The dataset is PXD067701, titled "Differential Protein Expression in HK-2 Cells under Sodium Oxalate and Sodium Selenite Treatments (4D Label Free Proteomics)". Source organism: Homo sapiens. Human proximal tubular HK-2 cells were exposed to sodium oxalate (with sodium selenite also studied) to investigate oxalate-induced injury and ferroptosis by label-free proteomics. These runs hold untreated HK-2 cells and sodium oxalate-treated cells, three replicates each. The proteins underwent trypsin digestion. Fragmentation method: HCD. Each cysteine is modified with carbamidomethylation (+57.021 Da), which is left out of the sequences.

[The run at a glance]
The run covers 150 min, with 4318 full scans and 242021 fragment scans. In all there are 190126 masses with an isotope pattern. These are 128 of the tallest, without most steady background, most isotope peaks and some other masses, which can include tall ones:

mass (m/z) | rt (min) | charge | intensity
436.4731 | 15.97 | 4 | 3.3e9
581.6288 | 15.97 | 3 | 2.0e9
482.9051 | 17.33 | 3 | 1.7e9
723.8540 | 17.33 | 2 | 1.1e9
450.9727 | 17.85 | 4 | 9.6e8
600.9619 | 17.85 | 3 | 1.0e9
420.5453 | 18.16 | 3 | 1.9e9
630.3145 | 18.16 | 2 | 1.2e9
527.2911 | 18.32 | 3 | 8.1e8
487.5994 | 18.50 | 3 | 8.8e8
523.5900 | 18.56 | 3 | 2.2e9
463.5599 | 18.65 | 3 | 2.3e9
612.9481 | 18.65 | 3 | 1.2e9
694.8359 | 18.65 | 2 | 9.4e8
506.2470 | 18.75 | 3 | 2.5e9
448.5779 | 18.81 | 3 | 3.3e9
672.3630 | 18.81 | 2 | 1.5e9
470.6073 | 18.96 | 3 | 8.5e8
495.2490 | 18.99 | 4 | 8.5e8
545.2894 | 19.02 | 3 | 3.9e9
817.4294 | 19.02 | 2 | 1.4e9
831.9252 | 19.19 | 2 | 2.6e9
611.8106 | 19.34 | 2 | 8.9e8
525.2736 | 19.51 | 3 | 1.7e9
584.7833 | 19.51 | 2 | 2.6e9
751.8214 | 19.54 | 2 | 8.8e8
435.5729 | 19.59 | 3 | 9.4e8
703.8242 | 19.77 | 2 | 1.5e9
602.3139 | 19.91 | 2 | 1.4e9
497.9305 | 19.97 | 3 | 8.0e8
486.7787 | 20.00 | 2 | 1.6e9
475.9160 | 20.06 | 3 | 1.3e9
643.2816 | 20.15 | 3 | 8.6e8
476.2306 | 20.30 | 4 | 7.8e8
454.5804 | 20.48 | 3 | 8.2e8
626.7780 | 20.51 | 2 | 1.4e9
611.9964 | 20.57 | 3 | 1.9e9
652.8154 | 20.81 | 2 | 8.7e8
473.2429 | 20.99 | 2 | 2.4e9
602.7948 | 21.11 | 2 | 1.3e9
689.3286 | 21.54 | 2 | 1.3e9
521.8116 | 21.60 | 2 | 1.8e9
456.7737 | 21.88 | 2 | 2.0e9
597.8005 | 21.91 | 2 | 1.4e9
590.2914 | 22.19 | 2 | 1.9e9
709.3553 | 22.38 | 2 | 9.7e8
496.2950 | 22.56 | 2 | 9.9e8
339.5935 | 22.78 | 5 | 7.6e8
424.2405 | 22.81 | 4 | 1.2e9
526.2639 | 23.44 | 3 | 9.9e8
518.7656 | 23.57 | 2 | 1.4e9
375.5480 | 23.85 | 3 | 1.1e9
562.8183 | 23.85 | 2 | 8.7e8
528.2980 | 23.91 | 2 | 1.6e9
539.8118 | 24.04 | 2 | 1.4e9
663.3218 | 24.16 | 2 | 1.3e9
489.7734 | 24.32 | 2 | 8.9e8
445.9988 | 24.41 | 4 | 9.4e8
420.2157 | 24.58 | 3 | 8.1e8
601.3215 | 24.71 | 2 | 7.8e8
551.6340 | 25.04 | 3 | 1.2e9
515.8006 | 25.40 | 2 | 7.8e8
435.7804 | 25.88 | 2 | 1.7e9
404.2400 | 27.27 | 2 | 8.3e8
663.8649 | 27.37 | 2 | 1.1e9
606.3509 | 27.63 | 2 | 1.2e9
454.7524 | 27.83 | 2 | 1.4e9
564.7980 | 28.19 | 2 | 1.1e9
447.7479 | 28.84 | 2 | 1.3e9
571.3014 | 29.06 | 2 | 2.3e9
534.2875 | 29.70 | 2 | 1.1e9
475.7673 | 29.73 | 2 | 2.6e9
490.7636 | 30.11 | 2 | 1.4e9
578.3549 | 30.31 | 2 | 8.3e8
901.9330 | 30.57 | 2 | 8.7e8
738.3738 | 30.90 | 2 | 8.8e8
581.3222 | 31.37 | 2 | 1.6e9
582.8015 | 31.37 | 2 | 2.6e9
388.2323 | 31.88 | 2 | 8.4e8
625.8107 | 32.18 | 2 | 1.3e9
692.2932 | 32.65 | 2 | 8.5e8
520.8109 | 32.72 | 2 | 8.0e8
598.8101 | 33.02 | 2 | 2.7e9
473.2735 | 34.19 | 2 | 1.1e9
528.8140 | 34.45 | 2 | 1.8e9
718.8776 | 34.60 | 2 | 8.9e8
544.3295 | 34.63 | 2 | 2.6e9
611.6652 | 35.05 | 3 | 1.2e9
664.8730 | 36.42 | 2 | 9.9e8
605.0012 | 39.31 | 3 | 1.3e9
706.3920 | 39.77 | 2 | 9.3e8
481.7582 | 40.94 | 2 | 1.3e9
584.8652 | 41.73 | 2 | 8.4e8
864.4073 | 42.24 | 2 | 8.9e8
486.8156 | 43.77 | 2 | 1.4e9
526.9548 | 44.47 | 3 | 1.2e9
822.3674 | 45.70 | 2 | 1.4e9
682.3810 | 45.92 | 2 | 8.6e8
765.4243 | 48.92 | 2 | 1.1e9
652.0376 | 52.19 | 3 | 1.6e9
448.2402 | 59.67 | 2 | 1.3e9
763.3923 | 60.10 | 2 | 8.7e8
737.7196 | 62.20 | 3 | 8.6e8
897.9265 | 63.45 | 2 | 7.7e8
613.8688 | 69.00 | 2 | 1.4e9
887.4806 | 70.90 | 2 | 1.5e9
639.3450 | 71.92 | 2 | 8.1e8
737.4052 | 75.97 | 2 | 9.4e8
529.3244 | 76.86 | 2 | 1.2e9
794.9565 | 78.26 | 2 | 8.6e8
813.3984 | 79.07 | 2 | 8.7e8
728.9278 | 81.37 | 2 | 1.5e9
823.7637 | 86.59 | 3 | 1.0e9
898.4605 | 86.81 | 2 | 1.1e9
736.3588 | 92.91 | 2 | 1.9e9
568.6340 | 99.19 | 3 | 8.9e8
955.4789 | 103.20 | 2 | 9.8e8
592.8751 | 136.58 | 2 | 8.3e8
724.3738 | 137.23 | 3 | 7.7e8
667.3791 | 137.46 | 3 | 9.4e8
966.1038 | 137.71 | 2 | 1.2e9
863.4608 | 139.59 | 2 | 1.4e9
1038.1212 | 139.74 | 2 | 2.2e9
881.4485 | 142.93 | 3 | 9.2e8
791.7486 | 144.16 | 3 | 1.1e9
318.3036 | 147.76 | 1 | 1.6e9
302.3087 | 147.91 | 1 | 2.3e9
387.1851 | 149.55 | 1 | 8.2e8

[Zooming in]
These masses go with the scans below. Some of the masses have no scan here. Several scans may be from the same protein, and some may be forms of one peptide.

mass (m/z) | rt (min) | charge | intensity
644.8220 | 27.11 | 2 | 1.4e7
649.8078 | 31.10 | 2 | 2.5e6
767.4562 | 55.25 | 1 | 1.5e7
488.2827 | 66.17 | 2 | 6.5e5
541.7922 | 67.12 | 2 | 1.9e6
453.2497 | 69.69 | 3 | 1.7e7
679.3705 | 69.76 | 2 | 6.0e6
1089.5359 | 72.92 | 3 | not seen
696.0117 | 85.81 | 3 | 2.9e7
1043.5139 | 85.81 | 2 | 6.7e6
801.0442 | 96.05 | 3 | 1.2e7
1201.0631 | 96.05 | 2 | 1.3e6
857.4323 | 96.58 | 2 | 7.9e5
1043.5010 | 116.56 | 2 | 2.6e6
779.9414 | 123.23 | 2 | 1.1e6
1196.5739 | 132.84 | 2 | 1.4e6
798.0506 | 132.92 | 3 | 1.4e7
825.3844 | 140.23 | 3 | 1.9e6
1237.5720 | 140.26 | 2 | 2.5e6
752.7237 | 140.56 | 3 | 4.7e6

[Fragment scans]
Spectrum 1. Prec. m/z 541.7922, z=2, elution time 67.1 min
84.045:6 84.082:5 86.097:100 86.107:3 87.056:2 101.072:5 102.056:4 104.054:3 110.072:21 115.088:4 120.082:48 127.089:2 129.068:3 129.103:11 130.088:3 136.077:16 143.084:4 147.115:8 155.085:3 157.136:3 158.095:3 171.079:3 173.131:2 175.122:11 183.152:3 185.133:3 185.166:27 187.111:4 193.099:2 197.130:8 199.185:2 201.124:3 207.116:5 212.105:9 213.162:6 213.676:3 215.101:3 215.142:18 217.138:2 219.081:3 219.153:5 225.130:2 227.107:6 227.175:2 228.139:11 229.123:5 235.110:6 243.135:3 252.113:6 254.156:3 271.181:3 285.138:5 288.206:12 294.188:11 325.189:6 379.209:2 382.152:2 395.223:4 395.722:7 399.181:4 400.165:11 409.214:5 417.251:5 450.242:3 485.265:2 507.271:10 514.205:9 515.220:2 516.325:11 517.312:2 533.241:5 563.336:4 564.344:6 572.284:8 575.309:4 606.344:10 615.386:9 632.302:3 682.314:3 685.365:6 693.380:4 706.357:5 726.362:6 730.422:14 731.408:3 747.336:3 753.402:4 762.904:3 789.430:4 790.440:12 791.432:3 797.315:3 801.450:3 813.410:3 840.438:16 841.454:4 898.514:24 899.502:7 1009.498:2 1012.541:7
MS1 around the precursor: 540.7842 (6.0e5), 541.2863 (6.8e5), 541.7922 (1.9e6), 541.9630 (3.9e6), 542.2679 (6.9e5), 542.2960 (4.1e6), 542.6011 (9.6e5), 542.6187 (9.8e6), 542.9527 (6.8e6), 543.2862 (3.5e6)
Possible sequences:
- EISFVNFAR: 55%
Explained peaks: 84.045 [immonium E-H2O], 86.097 [immonium L/I], 87.056 [immonium N], 102.056 [a1], 120.082 [immonium F], 158.095 [y1-NH3], 175.122 [y1], 215.142 [a2], 243.135 [b2], 507.271 [y4], 606.344 [y5], 753.402 [y6], 840.438 [y7]

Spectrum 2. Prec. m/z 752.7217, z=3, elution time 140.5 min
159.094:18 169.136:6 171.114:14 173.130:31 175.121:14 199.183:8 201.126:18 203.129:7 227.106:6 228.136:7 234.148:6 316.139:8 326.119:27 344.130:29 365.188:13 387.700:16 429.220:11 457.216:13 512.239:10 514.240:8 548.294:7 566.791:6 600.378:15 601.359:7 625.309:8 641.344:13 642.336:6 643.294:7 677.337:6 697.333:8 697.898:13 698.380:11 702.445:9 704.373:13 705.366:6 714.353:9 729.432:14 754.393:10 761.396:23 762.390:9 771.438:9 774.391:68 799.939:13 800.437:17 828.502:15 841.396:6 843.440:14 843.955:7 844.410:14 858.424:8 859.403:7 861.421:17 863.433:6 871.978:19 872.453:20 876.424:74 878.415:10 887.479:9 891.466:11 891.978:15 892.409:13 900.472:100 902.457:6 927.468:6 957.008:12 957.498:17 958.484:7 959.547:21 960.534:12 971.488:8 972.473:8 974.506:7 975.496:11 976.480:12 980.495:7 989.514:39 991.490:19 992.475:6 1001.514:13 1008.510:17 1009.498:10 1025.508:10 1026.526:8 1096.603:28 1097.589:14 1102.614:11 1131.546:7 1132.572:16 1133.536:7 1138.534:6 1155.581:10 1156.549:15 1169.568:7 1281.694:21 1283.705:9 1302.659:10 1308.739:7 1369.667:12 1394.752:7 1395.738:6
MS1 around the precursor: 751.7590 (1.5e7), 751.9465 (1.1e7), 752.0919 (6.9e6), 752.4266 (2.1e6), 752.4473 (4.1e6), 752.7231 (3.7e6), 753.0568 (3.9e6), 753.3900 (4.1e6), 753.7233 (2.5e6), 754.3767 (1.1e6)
Possible sequences:
- SLESWLTHAMVNIPEEMLR: 99%
Explained peaks: 159.094 [immonium W], 173.130 [a2], 175.121 [y1], 201.126 [b2], 387.700 [y6²⁺], 548.294 [y4], 677.337 [y5], 762.390 [y13-NH3²⁺], 774.391 [y6], 887.479 [y7], 1001.514 [y8], 1025.508 [b9], 1138.534 [b10-H2O], 1156.549 [b10], 1302.659 [y11], 1369.667 [b12]

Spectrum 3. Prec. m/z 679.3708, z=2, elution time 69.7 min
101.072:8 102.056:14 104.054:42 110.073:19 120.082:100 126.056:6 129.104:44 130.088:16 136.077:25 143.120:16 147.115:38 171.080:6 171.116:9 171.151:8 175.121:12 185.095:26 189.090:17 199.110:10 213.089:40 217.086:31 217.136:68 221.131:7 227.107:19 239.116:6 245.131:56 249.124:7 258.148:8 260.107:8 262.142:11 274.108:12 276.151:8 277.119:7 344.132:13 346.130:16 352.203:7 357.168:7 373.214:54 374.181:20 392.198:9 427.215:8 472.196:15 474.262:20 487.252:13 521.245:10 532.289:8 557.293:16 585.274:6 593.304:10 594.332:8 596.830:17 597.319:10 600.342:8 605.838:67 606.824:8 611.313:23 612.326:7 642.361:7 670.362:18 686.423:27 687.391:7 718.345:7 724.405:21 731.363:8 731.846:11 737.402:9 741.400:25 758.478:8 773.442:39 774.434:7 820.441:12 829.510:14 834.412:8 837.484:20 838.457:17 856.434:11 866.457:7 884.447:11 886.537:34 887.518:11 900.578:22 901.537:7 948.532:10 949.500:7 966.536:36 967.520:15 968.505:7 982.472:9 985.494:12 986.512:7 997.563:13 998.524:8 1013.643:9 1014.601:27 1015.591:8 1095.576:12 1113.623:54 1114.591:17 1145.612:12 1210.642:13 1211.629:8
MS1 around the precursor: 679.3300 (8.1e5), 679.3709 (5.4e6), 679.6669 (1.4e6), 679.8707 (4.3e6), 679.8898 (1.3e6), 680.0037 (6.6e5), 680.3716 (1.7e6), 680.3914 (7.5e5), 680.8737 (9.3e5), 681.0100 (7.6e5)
Possible sequences:
- FPFELLHTPEK: 99%
Explained peaks: 102.056 [immonium E], 110.073 [immonium H], 120.082 [immonium F], 129.104 [y1-H2O], 130.088 [y1-NH3], 147.115 [y1], 171.116 [internal TP-CO], 199.110 [internal TP], 217.136 [a2], 227.107 [internal PE], 239.116 [internal HT], 245.131 [b2], 249.124 [internal FE-CO], 258.148 [y2-H2O], 276.151 [y2], 277.119 [internal FE], 352.203 [internal LHT], 373.214 [y3], 374.181 [b3-H2O], 392.198 [b3], 474.262 [y4], 521.245 [b4], 557.293 [y9²⁺], 593.304 [y5-H2O], 596.830 [y10-H2O²⁺], 597.319 [y10-NH3²⁺], 600.342 [internal PFELL], 605.838 [y10²⁺], 611.313 [y5], 670.362 [p-H2O²⁺], 724.405 [y6], 737.402 [internal PFELLH], 820.441 [y7-NH3], 837.484 [y7], 866.457 [b7-H2O], 948.532 [y8-H2O], 949.500 [y8-NH3], 966.536 [y8], 967.520 [b8-H2O], 1095.576 [y9-H2O], 1113.623 [y9], 1210.642 [y10], 1211.629 [b10]

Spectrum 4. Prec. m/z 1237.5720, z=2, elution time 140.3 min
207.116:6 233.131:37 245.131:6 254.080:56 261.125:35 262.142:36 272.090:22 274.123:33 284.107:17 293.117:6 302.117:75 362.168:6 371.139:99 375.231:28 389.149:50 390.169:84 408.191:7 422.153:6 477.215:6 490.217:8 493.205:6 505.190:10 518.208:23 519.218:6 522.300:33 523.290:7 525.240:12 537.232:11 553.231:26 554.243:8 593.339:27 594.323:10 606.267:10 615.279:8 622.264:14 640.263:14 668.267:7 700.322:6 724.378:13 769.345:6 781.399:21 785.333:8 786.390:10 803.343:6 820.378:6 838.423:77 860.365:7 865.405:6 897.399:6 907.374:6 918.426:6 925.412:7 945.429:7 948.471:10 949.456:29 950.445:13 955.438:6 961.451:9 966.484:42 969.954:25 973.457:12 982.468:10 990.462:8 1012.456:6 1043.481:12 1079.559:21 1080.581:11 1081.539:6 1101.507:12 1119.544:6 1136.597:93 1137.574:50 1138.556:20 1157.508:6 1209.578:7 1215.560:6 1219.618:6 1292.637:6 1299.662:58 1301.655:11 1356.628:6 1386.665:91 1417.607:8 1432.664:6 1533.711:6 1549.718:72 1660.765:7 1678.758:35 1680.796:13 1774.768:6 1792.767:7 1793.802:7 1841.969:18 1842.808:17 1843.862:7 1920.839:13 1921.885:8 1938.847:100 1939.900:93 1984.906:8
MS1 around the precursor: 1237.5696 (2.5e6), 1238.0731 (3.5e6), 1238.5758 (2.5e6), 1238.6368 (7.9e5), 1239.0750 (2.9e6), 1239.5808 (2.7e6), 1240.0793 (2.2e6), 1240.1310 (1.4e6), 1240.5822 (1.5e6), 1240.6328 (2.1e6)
Possible sequences:
- DWSFPYEYSYGLQGGMAFLDK: 99%
Explained peaks: 233.131 [internal PY-CO], 245.131 [internal FP], 261.125 [internal PY], 262.142 [y2], 274.123 [a2], 284.107 [b2-H2O], 293.117 [internal YE], 302.117 [b2], 371.139 [b3-H2O], 375.231 [y3], 389.149 [b3], 390.169 [internal PYE], 518.208 [b4-H2O], 522.300 [y4], 553.231 [internal PYEY], 593.339 [y5], 724.378 [y6], 781.399 [y7], 838.423 [y8], 907.374 [b7-H2O], 948.471 [y9-H2O], 949.456 [y9-NH3], 961.451 [y17-NH3²⁺], 966.484 [y9], 969.954 [y17²⁺], 1043.481 [y18²⁺], 1079.559 [y10], 1119.544 [y11-NH3], 1136.597 [y11], 1299.662 [y12], 1386.665 [y13], 1549.718 [y14], 1660.765 [y15-H2O], 1678.758 [y15], 1921.885 [y17-NH3]

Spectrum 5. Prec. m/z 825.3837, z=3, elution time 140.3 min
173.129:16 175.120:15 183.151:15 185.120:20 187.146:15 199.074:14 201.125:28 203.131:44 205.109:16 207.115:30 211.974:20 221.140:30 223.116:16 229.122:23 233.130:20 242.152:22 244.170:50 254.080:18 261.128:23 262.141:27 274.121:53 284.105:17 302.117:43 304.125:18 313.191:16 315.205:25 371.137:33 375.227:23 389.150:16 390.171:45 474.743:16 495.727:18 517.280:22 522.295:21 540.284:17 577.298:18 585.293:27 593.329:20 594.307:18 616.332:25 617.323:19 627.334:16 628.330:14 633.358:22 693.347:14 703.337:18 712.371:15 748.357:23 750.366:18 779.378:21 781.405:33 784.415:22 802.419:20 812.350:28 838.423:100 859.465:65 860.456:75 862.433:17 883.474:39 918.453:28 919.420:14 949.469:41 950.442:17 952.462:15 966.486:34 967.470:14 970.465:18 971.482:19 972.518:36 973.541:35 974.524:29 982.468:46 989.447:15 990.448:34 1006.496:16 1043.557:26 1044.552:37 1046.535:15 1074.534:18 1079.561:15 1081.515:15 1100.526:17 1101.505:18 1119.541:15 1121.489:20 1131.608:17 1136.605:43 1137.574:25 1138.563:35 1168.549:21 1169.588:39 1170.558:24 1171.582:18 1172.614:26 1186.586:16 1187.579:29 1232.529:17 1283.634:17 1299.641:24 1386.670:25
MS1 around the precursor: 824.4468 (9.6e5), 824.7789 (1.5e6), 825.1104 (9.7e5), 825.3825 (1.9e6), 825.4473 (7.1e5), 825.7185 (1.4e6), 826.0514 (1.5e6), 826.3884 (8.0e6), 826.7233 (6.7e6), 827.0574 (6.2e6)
The same neutral mass as scan 4, in a different charge state and at about the same time. Shared peaks include scan 4's y5, y7, y8, y9, y10, y11, y12 and y13.
Possible sequences:
- DWSFPYEYSYGLQGGMAFLDK: 99%
Explained peaks: 262.141 [y2], 274.121 [a2], 284.105 [b2-H2O], 302.117 [b2], 371.137 [b3-H2O], 375.227 [y3], 389.150 [b3], 390.171 [internal PYE], 474.743 [y9-H2O²⁺], 522.295 [y4], 540.284 [y10²⁺], 593.329 [y5], 781.405 [y7], 838.423 [y8], 949.469 [y9-NH3], 966.486 [y9], 1079.561 [y10], 1119.541 [y11-NH3], 1136.605 [y11], 1299.641 [y12], 1386.670 [y13]

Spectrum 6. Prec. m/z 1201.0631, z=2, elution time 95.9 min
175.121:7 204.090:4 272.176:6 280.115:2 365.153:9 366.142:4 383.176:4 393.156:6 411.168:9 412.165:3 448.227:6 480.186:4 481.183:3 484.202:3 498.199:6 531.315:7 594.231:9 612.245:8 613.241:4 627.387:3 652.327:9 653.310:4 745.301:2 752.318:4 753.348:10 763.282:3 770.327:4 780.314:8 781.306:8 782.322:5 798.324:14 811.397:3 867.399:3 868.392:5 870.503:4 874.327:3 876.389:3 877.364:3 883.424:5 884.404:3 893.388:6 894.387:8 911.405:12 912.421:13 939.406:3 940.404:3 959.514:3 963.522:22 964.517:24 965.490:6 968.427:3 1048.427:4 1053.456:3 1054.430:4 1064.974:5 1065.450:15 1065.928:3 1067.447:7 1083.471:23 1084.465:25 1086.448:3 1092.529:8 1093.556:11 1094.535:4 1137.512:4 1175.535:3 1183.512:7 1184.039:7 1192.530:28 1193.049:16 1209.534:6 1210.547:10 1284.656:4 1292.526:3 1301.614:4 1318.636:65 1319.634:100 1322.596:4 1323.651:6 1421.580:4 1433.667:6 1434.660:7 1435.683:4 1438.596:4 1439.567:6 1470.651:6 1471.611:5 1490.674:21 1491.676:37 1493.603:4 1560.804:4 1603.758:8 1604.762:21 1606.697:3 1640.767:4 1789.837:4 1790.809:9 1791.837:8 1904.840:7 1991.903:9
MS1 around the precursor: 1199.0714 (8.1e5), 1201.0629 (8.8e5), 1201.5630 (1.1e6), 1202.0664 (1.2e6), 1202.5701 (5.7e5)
Possible sequences:
- ESGHSNWLGDPEEPLTGFSWR: 99%
Explained peaks: 175.121 [y1], 393.156 [b4-H2O], 411.168 [b4], 448.227 [y3], 480.186 [b5-H2O], 498.199 [b5], 594.231 [b6-H2O], 612.245 [b6], 652.327 [y5], 770.327 [a7], 780.314 [b7-H2O], 781.306 [b7-NH3], 798.324 [b7], 893.388 [b8-H2O], 894.387 [b8-NH3], 911.405 [b8], 963.522 [y8], 964.517 [y8 13C], 968.427 [b9], 1065.450 [b10-H2O], 1083.471 [b10], 1084.465 [b10 13C], 1092.529 [y9], 1192.530 [p-NH3²⁺], 1292.526 [b12-NH3], 1301.614 [y11-NH3], 1318.636 [y11], 1319.634 [y11 13C], 1421.580 [b13-NH3], 1433.667 [y12], 1434.660 [y12 13C], 1438.596 [b13], 1490.674 [y13], 1491.676 [y13 13C], 1603.758 [y14], 1789.837 [y15]

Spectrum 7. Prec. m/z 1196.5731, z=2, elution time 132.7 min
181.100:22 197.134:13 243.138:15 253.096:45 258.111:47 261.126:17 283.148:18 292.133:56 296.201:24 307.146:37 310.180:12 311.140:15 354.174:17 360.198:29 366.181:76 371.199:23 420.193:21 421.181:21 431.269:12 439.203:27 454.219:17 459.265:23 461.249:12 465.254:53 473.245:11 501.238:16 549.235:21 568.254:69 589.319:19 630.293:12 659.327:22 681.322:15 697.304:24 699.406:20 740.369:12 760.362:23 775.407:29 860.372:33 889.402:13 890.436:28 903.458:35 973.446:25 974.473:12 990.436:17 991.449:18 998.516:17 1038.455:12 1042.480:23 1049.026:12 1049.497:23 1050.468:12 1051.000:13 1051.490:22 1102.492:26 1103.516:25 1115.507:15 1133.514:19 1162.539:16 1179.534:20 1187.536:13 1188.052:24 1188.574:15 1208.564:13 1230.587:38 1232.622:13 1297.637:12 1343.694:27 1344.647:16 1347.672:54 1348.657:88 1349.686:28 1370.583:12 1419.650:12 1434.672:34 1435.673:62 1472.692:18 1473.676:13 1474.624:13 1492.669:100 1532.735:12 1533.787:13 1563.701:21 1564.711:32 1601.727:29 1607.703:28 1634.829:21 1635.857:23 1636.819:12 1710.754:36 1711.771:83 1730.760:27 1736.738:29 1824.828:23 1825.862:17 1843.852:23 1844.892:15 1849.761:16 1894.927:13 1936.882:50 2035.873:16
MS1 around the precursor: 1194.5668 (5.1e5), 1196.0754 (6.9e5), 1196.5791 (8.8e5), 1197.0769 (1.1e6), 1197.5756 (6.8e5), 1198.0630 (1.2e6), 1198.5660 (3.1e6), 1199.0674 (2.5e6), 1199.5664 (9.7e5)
Possible sequences:
- YQQELEEEIKELYENFCK: 99%
Explained peaks: 292.133 [b2], 307.146 [y2], 420.193 [b3], 454.219 [y3], 549.235 [b4], 568.254 [y4], 697.304 [y5], 860.372 [y6], 973.446 [y7], 1042.480 [y16-NH3²⁺], 1051.000 [y16²⁺], 1102.492 [y8], 1162.539 [b9], 1187.536 [p-H2O²⁺], 1188.052 [p-NH3²⁺], 1230.587 [y9], 1419.650 [b11], 1472.692 [y11], 1532.735 [b12], 1601.727 [y12], 1730.760 [y13], 1824.828 [b14], 1825.862 [y14-H2O], 1843.852 [y14]

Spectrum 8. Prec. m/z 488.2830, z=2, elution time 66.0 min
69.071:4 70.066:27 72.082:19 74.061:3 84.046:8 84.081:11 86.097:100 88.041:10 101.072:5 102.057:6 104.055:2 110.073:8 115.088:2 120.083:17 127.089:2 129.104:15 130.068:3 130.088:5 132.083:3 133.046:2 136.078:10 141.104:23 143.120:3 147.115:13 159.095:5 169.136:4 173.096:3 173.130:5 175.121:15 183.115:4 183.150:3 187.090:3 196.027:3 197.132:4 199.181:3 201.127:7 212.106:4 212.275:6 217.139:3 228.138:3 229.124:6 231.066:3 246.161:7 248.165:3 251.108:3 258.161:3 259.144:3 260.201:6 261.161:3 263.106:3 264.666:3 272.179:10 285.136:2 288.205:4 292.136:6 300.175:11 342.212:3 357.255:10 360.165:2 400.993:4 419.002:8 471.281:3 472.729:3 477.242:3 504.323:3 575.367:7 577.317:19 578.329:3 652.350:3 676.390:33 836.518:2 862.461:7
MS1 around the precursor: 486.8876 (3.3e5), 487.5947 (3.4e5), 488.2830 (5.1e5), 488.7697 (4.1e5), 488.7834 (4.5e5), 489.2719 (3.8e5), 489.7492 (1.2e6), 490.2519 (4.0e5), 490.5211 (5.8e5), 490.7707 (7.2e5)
Possible sequences: no confident match

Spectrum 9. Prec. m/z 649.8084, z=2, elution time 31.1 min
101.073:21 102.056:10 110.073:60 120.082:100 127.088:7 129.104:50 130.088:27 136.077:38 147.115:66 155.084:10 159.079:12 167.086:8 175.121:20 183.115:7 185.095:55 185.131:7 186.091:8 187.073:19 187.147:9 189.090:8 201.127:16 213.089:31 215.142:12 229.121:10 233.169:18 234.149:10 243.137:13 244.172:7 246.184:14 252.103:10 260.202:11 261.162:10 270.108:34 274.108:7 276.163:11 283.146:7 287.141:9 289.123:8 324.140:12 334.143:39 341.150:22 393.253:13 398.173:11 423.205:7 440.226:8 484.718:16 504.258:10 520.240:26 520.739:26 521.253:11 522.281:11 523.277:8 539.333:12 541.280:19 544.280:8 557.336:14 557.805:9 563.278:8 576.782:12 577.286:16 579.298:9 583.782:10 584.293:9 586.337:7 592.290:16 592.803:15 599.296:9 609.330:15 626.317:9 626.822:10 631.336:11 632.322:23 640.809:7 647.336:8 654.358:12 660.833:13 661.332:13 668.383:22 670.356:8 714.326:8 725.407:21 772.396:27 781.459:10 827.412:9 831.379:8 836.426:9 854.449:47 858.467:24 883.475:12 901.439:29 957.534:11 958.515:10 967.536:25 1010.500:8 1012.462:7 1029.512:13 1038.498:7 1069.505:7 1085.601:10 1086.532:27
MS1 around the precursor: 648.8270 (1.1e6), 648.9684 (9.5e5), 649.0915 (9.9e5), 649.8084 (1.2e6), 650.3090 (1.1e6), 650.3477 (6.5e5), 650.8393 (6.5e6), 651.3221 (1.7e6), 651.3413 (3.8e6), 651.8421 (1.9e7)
Possible sequences:
- DPGQEYSEFVK: 99%
Explained peaks: 101.073 [immonium Q], 102.056 [immonium E], 120.082 [immonium F], 129.104 [y1-H2O], 130.088 [y1-NH3], 136.077 [immonium Y], 147.115 [y1], 185.095 [a2], 213.089 [b2], 246.184 [y2], 252.103 [b3-H2O], 270.108 [b3], 393.253 [y3], 398.173 [b4], 583.782 [y10-NH3²⁺], 592.290 [y10²⁺], 609.330 [y5], 772.396 [y6], 901.439 [y7], 1012.462 [y8-NH3], 1069.505 [y9-NH3], 1086.532 [y9]

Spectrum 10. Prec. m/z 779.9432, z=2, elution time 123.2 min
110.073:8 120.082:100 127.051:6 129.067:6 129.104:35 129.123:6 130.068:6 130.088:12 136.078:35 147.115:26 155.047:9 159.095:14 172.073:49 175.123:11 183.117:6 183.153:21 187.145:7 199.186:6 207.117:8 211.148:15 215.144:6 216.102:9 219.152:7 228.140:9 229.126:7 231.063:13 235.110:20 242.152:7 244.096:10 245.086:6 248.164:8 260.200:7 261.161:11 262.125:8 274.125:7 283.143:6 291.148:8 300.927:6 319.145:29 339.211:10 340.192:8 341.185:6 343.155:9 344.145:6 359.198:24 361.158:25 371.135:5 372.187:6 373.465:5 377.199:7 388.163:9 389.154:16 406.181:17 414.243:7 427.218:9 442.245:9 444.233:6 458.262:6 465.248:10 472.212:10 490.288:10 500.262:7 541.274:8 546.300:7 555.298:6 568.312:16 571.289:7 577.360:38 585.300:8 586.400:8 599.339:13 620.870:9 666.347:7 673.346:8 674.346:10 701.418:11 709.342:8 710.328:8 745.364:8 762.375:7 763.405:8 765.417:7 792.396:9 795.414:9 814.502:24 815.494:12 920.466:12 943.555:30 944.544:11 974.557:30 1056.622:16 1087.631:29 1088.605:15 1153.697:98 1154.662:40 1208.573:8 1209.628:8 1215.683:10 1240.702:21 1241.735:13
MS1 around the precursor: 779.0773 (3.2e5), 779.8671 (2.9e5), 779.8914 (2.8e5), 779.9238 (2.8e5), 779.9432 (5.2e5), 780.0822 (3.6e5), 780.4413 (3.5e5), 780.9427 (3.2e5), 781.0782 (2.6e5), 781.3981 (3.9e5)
Possible sequences:
- GNFSPLELDNVLLK: 90%
Explained peaks: 120.082 [immonium F], 129.104 [y1-H2O], 130.088 [y1-NH3], 147.115 [y1], 155.047 [b2-NH3], 172.073 [b2], 260.200 [y2], 291.148 [a3], 319.145 [b3], 340.192 [internal PLE], 388.163 [b4-H2O], 389.154 [b4-NH3], 406.181 [b4], 472.212 [internal ELDN], 577.360 [y10²⁺], 586.400 [y5], 620.870 [y11²⁺], 701.418 [y6], 745.364 [b7], 814.502 [y7], 943.555 [y8], 1153.697 [y10]

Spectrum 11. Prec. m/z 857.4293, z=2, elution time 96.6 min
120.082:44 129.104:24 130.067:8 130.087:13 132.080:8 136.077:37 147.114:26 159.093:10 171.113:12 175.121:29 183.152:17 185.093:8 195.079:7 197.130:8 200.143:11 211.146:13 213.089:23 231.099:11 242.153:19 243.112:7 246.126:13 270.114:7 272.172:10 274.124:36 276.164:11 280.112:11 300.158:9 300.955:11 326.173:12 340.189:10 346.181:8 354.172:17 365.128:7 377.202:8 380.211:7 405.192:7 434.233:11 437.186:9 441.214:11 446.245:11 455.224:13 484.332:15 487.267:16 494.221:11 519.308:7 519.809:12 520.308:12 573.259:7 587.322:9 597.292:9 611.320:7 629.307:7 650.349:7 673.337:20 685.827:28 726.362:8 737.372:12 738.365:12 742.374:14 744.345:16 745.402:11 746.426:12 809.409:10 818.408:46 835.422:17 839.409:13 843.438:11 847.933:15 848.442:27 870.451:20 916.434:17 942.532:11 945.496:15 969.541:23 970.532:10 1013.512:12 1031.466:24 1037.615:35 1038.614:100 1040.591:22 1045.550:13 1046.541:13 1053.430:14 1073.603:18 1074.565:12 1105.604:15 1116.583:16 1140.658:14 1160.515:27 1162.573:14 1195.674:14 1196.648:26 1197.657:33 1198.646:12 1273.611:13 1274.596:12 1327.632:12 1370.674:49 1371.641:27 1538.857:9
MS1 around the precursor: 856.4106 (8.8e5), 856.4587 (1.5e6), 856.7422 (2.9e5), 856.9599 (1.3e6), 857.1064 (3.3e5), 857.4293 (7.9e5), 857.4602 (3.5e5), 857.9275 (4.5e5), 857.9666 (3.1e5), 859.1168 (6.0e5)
Possible sequences:
- ETLPLEDGWWGPGTR: 99%
Explained peaks: 159.093 [immonium W], 175.121 [y1], 213.089 [b2-H2O], 231.099 [b2], 276.164 [y2], 326.173 [b3-H2O], 487.267 [y5], 673.337 [y6], 685.827 [y12²⁺], 742.374 [y13²⁺], 916.434 [y8], 1031.466 [y9], 1160.515 [y10], 1273.611 [y11], 1370.674 [y12]

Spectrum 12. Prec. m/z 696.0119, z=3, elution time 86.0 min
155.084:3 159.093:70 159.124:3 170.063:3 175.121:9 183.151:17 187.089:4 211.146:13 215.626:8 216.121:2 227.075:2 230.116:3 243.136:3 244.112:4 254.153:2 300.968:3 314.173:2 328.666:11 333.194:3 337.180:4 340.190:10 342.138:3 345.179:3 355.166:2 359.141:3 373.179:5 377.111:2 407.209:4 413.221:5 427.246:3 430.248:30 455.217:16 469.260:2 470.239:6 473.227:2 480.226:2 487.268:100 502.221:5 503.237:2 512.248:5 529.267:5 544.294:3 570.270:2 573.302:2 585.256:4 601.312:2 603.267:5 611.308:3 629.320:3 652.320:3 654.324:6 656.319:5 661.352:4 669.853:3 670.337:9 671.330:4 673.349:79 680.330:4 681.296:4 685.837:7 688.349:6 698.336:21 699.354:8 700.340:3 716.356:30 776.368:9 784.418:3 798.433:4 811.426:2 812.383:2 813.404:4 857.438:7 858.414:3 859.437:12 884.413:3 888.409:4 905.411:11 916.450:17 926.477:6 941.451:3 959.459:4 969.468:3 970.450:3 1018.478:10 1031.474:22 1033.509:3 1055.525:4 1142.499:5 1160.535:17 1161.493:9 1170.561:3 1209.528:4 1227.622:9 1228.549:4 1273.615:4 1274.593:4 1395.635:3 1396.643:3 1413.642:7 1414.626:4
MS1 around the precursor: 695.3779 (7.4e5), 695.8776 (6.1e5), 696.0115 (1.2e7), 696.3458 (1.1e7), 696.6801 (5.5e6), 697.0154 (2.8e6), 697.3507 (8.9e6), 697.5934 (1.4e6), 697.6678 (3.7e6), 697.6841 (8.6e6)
Compared with scan 11, this peptide measures about 372.17 Da heavier. Shared peaks include that scan's y1, y5, y6, y8, y9, y10, y11 and y12²⁺. Shifted by that mass: that scan's b2 to 603.267 (b5 here).
Possible sequences:
- DKEETLPLEDGWWGPGTR: 99%
Explained peaks: 155.084 [internal GP], 159.093 [immonium W], 175.121 [y1], 183.151 [internal LP-CO], 187.089 [b3²⁺], 211.146 [internal LP], 215.626 [y4²⁺], 243.136 [internal LE], 244.112 [internal GW], 328.666 [y6-NH3²⁺], 333.194 [y3], 337.180 [y6²⁺], 340.190 [internal PLE], 345.179 [a3], 355.166 [b3-H2O], 359.141 [internal DGW], 373.179 [b3], 407.209 [b7²⁺], 413.221 [y4-NH3], 430.248 [y4], 455.217 [internal PLED], 469.260 [y5-H2O], 470.239 [y5-NH3], 473.227 [internal EETL], 487.268 [y5], 502.221 [b4], 585.256 [b5-H2O], 603.267 [b5], 656.319 [y6-NH3], 673.349 [y6], 685.837 [y12²⁺], 698.336 [b6-H2O], 716.356 [b6], 813.404 [b7], 857.438 [y15²⁺], 859.437 [y7], 916.450 [y8], 926.477 [b8], 1031.474 [y9], 1055.525 [b9], 1142.499 [y10-H2O], 1160.535 [y10], 1170.561 [b10], 1273.615 [y11], 1395.635 [b12-H2O], 1396.643 [b12-NH3], 1413.642 [b12]

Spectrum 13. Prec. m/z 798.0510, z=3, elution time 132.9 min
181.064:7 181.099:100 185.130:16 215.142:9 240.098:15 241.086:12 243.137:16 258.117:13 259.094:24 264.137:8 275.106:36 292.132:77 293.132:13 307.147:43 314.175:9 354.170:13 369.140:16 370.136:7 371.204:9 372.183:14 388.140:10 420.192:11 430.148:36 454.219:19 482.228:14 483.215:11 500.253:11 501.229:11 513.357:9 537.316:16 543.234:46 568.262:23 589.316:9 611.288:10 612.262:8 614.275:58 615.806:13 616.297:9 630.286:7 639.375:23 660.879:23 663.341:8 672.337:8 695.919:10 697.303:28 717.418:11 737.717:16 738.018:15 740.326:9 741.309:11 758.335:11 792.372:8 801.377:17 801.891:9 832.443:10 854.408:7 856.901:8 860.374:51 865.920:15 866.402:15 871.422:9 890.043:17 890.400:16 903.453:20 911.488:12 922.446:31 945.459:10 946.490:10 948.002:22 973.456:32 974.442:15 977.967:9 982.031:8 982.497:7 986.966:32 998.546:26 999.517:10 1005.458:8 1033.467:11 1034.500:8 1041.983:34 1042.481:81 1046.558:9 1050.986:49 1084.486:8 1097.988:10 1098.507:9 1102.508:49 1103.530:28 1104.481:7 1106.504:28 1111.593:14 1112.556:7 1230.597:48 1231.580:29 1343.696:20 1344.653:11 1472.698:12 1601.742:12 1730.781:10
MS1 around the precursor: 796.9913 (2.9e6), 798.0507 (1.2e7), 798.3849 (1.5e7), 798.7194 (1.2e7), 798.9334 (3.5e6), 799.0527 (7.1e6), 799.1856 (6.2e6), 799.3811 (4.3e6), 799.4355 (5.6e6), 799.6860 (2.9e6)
The same neutral mass as scan 7, in a different charge state and at about the same time. Shared peaks include that scan's y6, y7, y8, y9, y11, y12, y13 and y16²⁺.
Possible sequences:
- YQQELEEEIKELYENFCK: 99%
Explained peaks: 215.142 [internal EL-CO], 241.086 [internal EE-H2O], 243.137 [internal EL], 259.094 [internal EE], 264.137 [a2], 275.106 [b2-NH3], 292.132 [b2], 307.147 [y2], 354.170 [internal ELE-H2O], 372.183 [internal ELE], 388.140 [internal EEE], 420.192 [b3], 454.219 [y3], 543.234 [y8-NH3²⁺], 568.262 [y4], 615.806 [y9²⁺], 663.341 [y10-H2O²⁺], 672.337 [y10²⁺], 697.303 [y5], 792.372 [p-NH3³⁺], 801.377 [y12²⁺], 856.901 [y13-H2O²⁺], 860.374 [y6], 865.920 [y13²⁺], 922.446 [y14²⁺], 973.456 [y7], 977.967 [y15-H2O²⁺], 986.966 [y15²⁺], 1034.500 [b16-H2O²⁺], 1041.983 [y16-H2O²⁺], 1042.481 [y16-NH3²⁺], 1050.986 [y16²⁺], 1084.486 [y8-H2O], 1102.508 [y8], 1106.504 [y17-NH3²⁺], 1230.597 [y9], 1343.696 [y10], 1472.698 [y11], 1601.742 [y12], 1730.781 [y13]

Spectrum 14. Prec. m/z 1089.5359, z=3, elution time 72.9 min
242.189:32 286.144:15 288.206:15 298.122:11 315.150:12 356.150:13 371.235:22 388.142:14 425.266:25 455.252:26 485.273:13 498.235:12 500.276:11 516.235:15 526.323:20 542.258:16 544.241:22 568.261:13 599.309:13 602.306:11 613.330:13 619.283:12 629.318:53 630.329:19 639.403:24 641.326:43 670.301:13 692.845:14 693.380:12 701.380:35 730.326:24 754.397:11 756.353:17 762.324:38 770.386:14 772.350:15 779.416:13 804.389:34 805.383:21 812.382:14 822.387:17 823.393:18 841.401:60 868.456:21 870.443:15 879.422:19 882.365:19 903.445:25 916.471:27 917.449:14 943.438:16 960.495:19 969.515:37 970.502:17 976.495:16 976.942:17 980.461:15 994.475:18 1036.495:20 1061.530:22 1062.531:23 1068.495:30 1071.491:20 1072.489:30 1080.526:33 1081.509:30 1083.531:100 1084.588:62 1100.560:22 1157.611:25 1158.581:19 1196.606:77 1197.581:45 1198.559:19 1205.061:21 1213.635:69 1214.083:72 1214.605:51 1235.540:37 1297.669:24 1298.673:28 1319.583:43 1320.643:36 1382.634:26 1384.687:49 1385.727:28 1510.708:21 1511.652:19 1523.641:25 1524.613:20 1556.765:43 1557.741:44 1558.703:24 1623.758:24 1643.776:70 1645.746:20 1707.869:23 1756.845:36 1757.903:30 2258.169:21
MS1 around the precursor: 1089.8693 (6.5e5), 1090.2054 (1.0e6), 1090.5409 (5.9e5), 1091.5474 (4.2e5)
Possible sequences:
- IKEEEPDPEEWQLSGDSTLNTNDLTHLR: 99%
Explained peaks: 242.189 [b2], 288.206 [y2], 356.150 [internal EEP], 371.235 [b3], 425.266 [y3], 500.276 [b4], 516.235 [internal KEEE], 526.323 [y4], 629.318 [b5], 639.403 [y5], 770.386 [y14-NH3²⁺], 812.382 [b13²⁺], 822.387 [y15²⁺], 823.393 [b7-H2O], 841.401 [b7], 868.456 [y7], 870.443 [y16-NH3²⁺], 969.515 [y8], 976.942 [b17-NH3²⁺], 1083.531 [p-H2O³⁺], 1100.560 [y19²⁺], 1205.061 [y21-NH3²⁺], 1297.669 [y11], 1298.673 [y11 13C], 1382.634 [b11], 1510.708 [b12], 1556.765 [y14], 1623.758 [b13], 1643.776 [y15]

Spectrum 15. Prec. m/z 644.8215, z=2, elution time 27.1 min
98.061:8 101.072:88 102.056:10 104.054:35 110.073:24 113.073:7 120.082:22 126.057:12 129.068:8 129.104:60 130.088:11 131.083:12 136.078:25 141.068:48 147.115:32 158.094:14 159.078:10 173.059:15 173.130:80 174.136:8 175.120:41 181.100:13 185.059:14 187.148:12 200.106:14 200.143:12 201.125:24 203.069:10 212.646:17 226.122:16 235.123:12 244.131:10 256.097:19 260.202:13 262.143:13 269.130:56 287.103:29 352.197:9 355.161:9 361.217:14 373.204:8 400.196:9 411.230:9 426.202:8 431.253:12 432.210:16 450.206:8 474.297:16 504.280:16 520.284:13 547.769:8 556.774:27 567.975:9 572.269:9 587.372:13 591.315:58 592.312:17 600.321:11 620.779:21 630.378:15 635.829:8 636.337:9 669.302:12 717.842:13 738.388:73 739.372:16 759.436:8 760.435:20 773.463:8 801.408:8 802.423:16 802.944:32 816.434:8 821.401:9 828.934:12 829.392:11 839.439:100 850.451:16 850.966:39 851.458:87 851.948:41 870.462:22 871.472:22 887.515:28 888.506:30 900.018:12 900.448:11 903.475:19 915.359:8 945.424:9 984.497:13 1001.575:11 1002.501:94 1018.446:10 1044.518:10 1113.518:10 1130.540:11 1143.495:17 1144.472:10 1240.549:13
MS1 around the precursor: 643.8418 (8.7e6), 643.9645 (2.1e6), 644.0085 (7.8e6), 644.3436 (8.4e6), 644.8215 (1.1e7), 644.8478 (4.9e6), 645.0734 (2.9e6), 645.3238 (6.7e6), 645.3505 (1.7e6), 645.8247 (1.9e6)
Possible sequences:
- GTQYTFSSIER: 99%
Explained peaks: 101.072 [immonium Q], 102.056 [immonium E], 120.082 [immonium F], 131.083 [a2], 136.078 [immonium Y], 141.068 [b2-H2O], 158.094 [y1-NH3], 159.078 [b2], 175.120 [y1], 269.130 [b3-H2O], 450.206 [b4], 504.280 [y4], 556.774 [y9-H2O²⁺], 591.315 [y5], 738.388 [y6], 839.439 [y7], 984.497 [y8-H2O], 1002.501 [y8], 1113.518 [y9-NH3], 1130.540 [y9]

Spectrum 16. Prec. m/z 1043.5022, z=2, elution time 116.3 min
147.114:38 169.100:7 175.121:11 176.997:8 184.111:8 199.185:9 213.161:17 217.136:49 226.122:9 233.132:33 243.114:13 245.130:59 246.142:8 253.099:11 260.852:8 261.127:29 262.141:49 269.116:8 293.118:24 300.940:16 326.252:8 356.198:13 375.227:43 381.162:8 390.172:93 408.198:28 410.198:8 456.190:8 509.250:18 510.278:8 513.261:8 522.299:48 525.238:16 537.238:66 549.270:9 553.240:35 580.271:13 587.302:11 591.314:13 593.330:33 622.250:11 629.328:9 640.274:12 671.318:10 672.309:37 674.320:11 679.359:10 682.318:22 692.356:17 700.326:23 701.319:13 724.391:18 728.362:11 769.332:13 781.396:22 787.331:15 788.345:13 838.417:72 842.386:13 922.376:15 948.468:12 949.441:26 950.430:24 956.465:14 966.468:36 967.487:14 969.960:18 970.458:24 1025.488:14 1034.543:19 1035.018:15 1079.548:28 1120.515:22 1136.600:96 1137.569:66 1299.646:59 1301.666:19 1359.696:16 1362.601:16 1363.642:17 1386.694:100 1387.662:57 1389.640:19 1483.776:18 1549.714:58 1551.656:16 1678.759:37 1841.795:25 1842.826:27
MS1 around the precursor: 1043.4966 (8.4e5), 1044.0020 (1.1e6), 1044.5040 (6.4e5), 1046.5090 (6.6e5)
Relative to scan 5, the neutral mass is about 388.14 Da lighter. Recurring here: that scan's y5, y7, y8, y9, y10, y11, y12 and y13.
Possible sequences:
- FPYEYSYGLQGGMAFLDK: 99%
Explained peaks: 147.114 [y1], 217.136 [a2], 233.132 [internal PY-CO], 245.130 [b2], 261.127 [internal PY], 262.141 [y2], 293.118 [internal YE], 375.227 [y3], 408.198 [b3], 522.299 [y4], 537.238 [b4], 593.330 [y5], 769.332 [b6-H2O], 781.396 [y7], 787.331 [b6], 838.417 [y8], 948.468 [y9-H2O], 949.441 [y9-NH3], 966.468 [y9], 969.960 [y17²⁺], 970.458 [y17²⁺ 13C], 1079.548 [y10], 1120.515 [b9], 1136.600 [y11], 1299.646 [y12], 1362.601 [b12], 1386.694 [y13], 1549.714 [y14], 1678.759 [y15]

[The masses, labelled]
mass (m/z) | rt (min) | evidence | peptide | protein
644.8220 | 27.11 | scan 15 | GTQYTFSSIER | SSRP1
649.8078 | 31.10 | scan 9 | DPGQEYSEFVK | ARHGAP29
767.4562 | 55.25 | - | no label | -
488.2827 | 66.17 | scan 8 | no label | -
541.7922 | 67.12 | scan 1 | EISFVNFAR (uncertain) | SSRP1, if the peptide is right
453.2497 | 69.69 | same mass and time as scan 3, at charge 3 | FPFELLHTPEK | EPHX1
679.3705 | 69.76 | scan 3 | FPFELLHTPEK | EPHX1
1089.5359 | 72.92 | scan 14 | IKEEEPDPEEWQLSGDSTLNTNDLTHLR | SP3
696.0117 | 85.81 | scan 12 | DKEETLPLEDGWWGPGTR | EPHX1
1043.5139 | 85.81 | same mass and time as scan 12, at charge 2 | DKEETLPLEDGWWGPGTR | EPHX1
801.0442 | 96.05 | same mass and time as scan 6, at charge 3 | ESGHSNWLGDPEEPLTGFSWR | ATL3
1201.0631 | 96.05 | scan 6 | ESGHSNWLGDPEEPLTGFSWR | ATL3
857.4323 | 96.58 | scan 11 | ETLPLEDGWWGPGTR | EPHX1
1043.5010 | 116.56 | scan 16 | FPYEYSYGLQGGMAFLDK | ATL3
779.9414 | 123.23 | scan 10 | GNFSPLELDNVLLK | ARHGAP29
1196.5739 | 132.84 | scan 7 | YQQELEEEIKELYENFCK | ATL3
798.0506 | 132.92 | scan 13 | YQQELEEEIKELYENFCK | ATL3
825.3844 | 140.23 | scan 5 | DWSFPYEYSYGLQGGMAFLDK | ATL3
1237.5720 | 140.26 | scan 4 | DWSFPYEYSYGLQGGMAFLDK | ATL3
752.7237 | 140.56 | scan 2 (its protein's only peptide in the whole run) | SLESWLTHAMVNIPEEMLR | RFX1 (rests on one peptide)

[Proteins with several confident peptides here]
- Scans 3, 11 and 12: 3 peptides of Epoxide hydrolase 1 (EPHX1, P07099). These scans cover residues 22-39 and 401-411 of its 455 residues.
- Scans 4, 5, 6, 7, 13 and 16: 4 peptides of Atlastin-3 (ATL3, Q6DD88). These scans cover residues 89-109, 214-234 and 413-430 of its 541 residues.
- Scans 9 and 10: 2 peptides of Rho GTPase-activating protein 29 (ARHGAP29, Q52LW3). These scans cover residues 187-200 and 458-468 of its 1261 residues.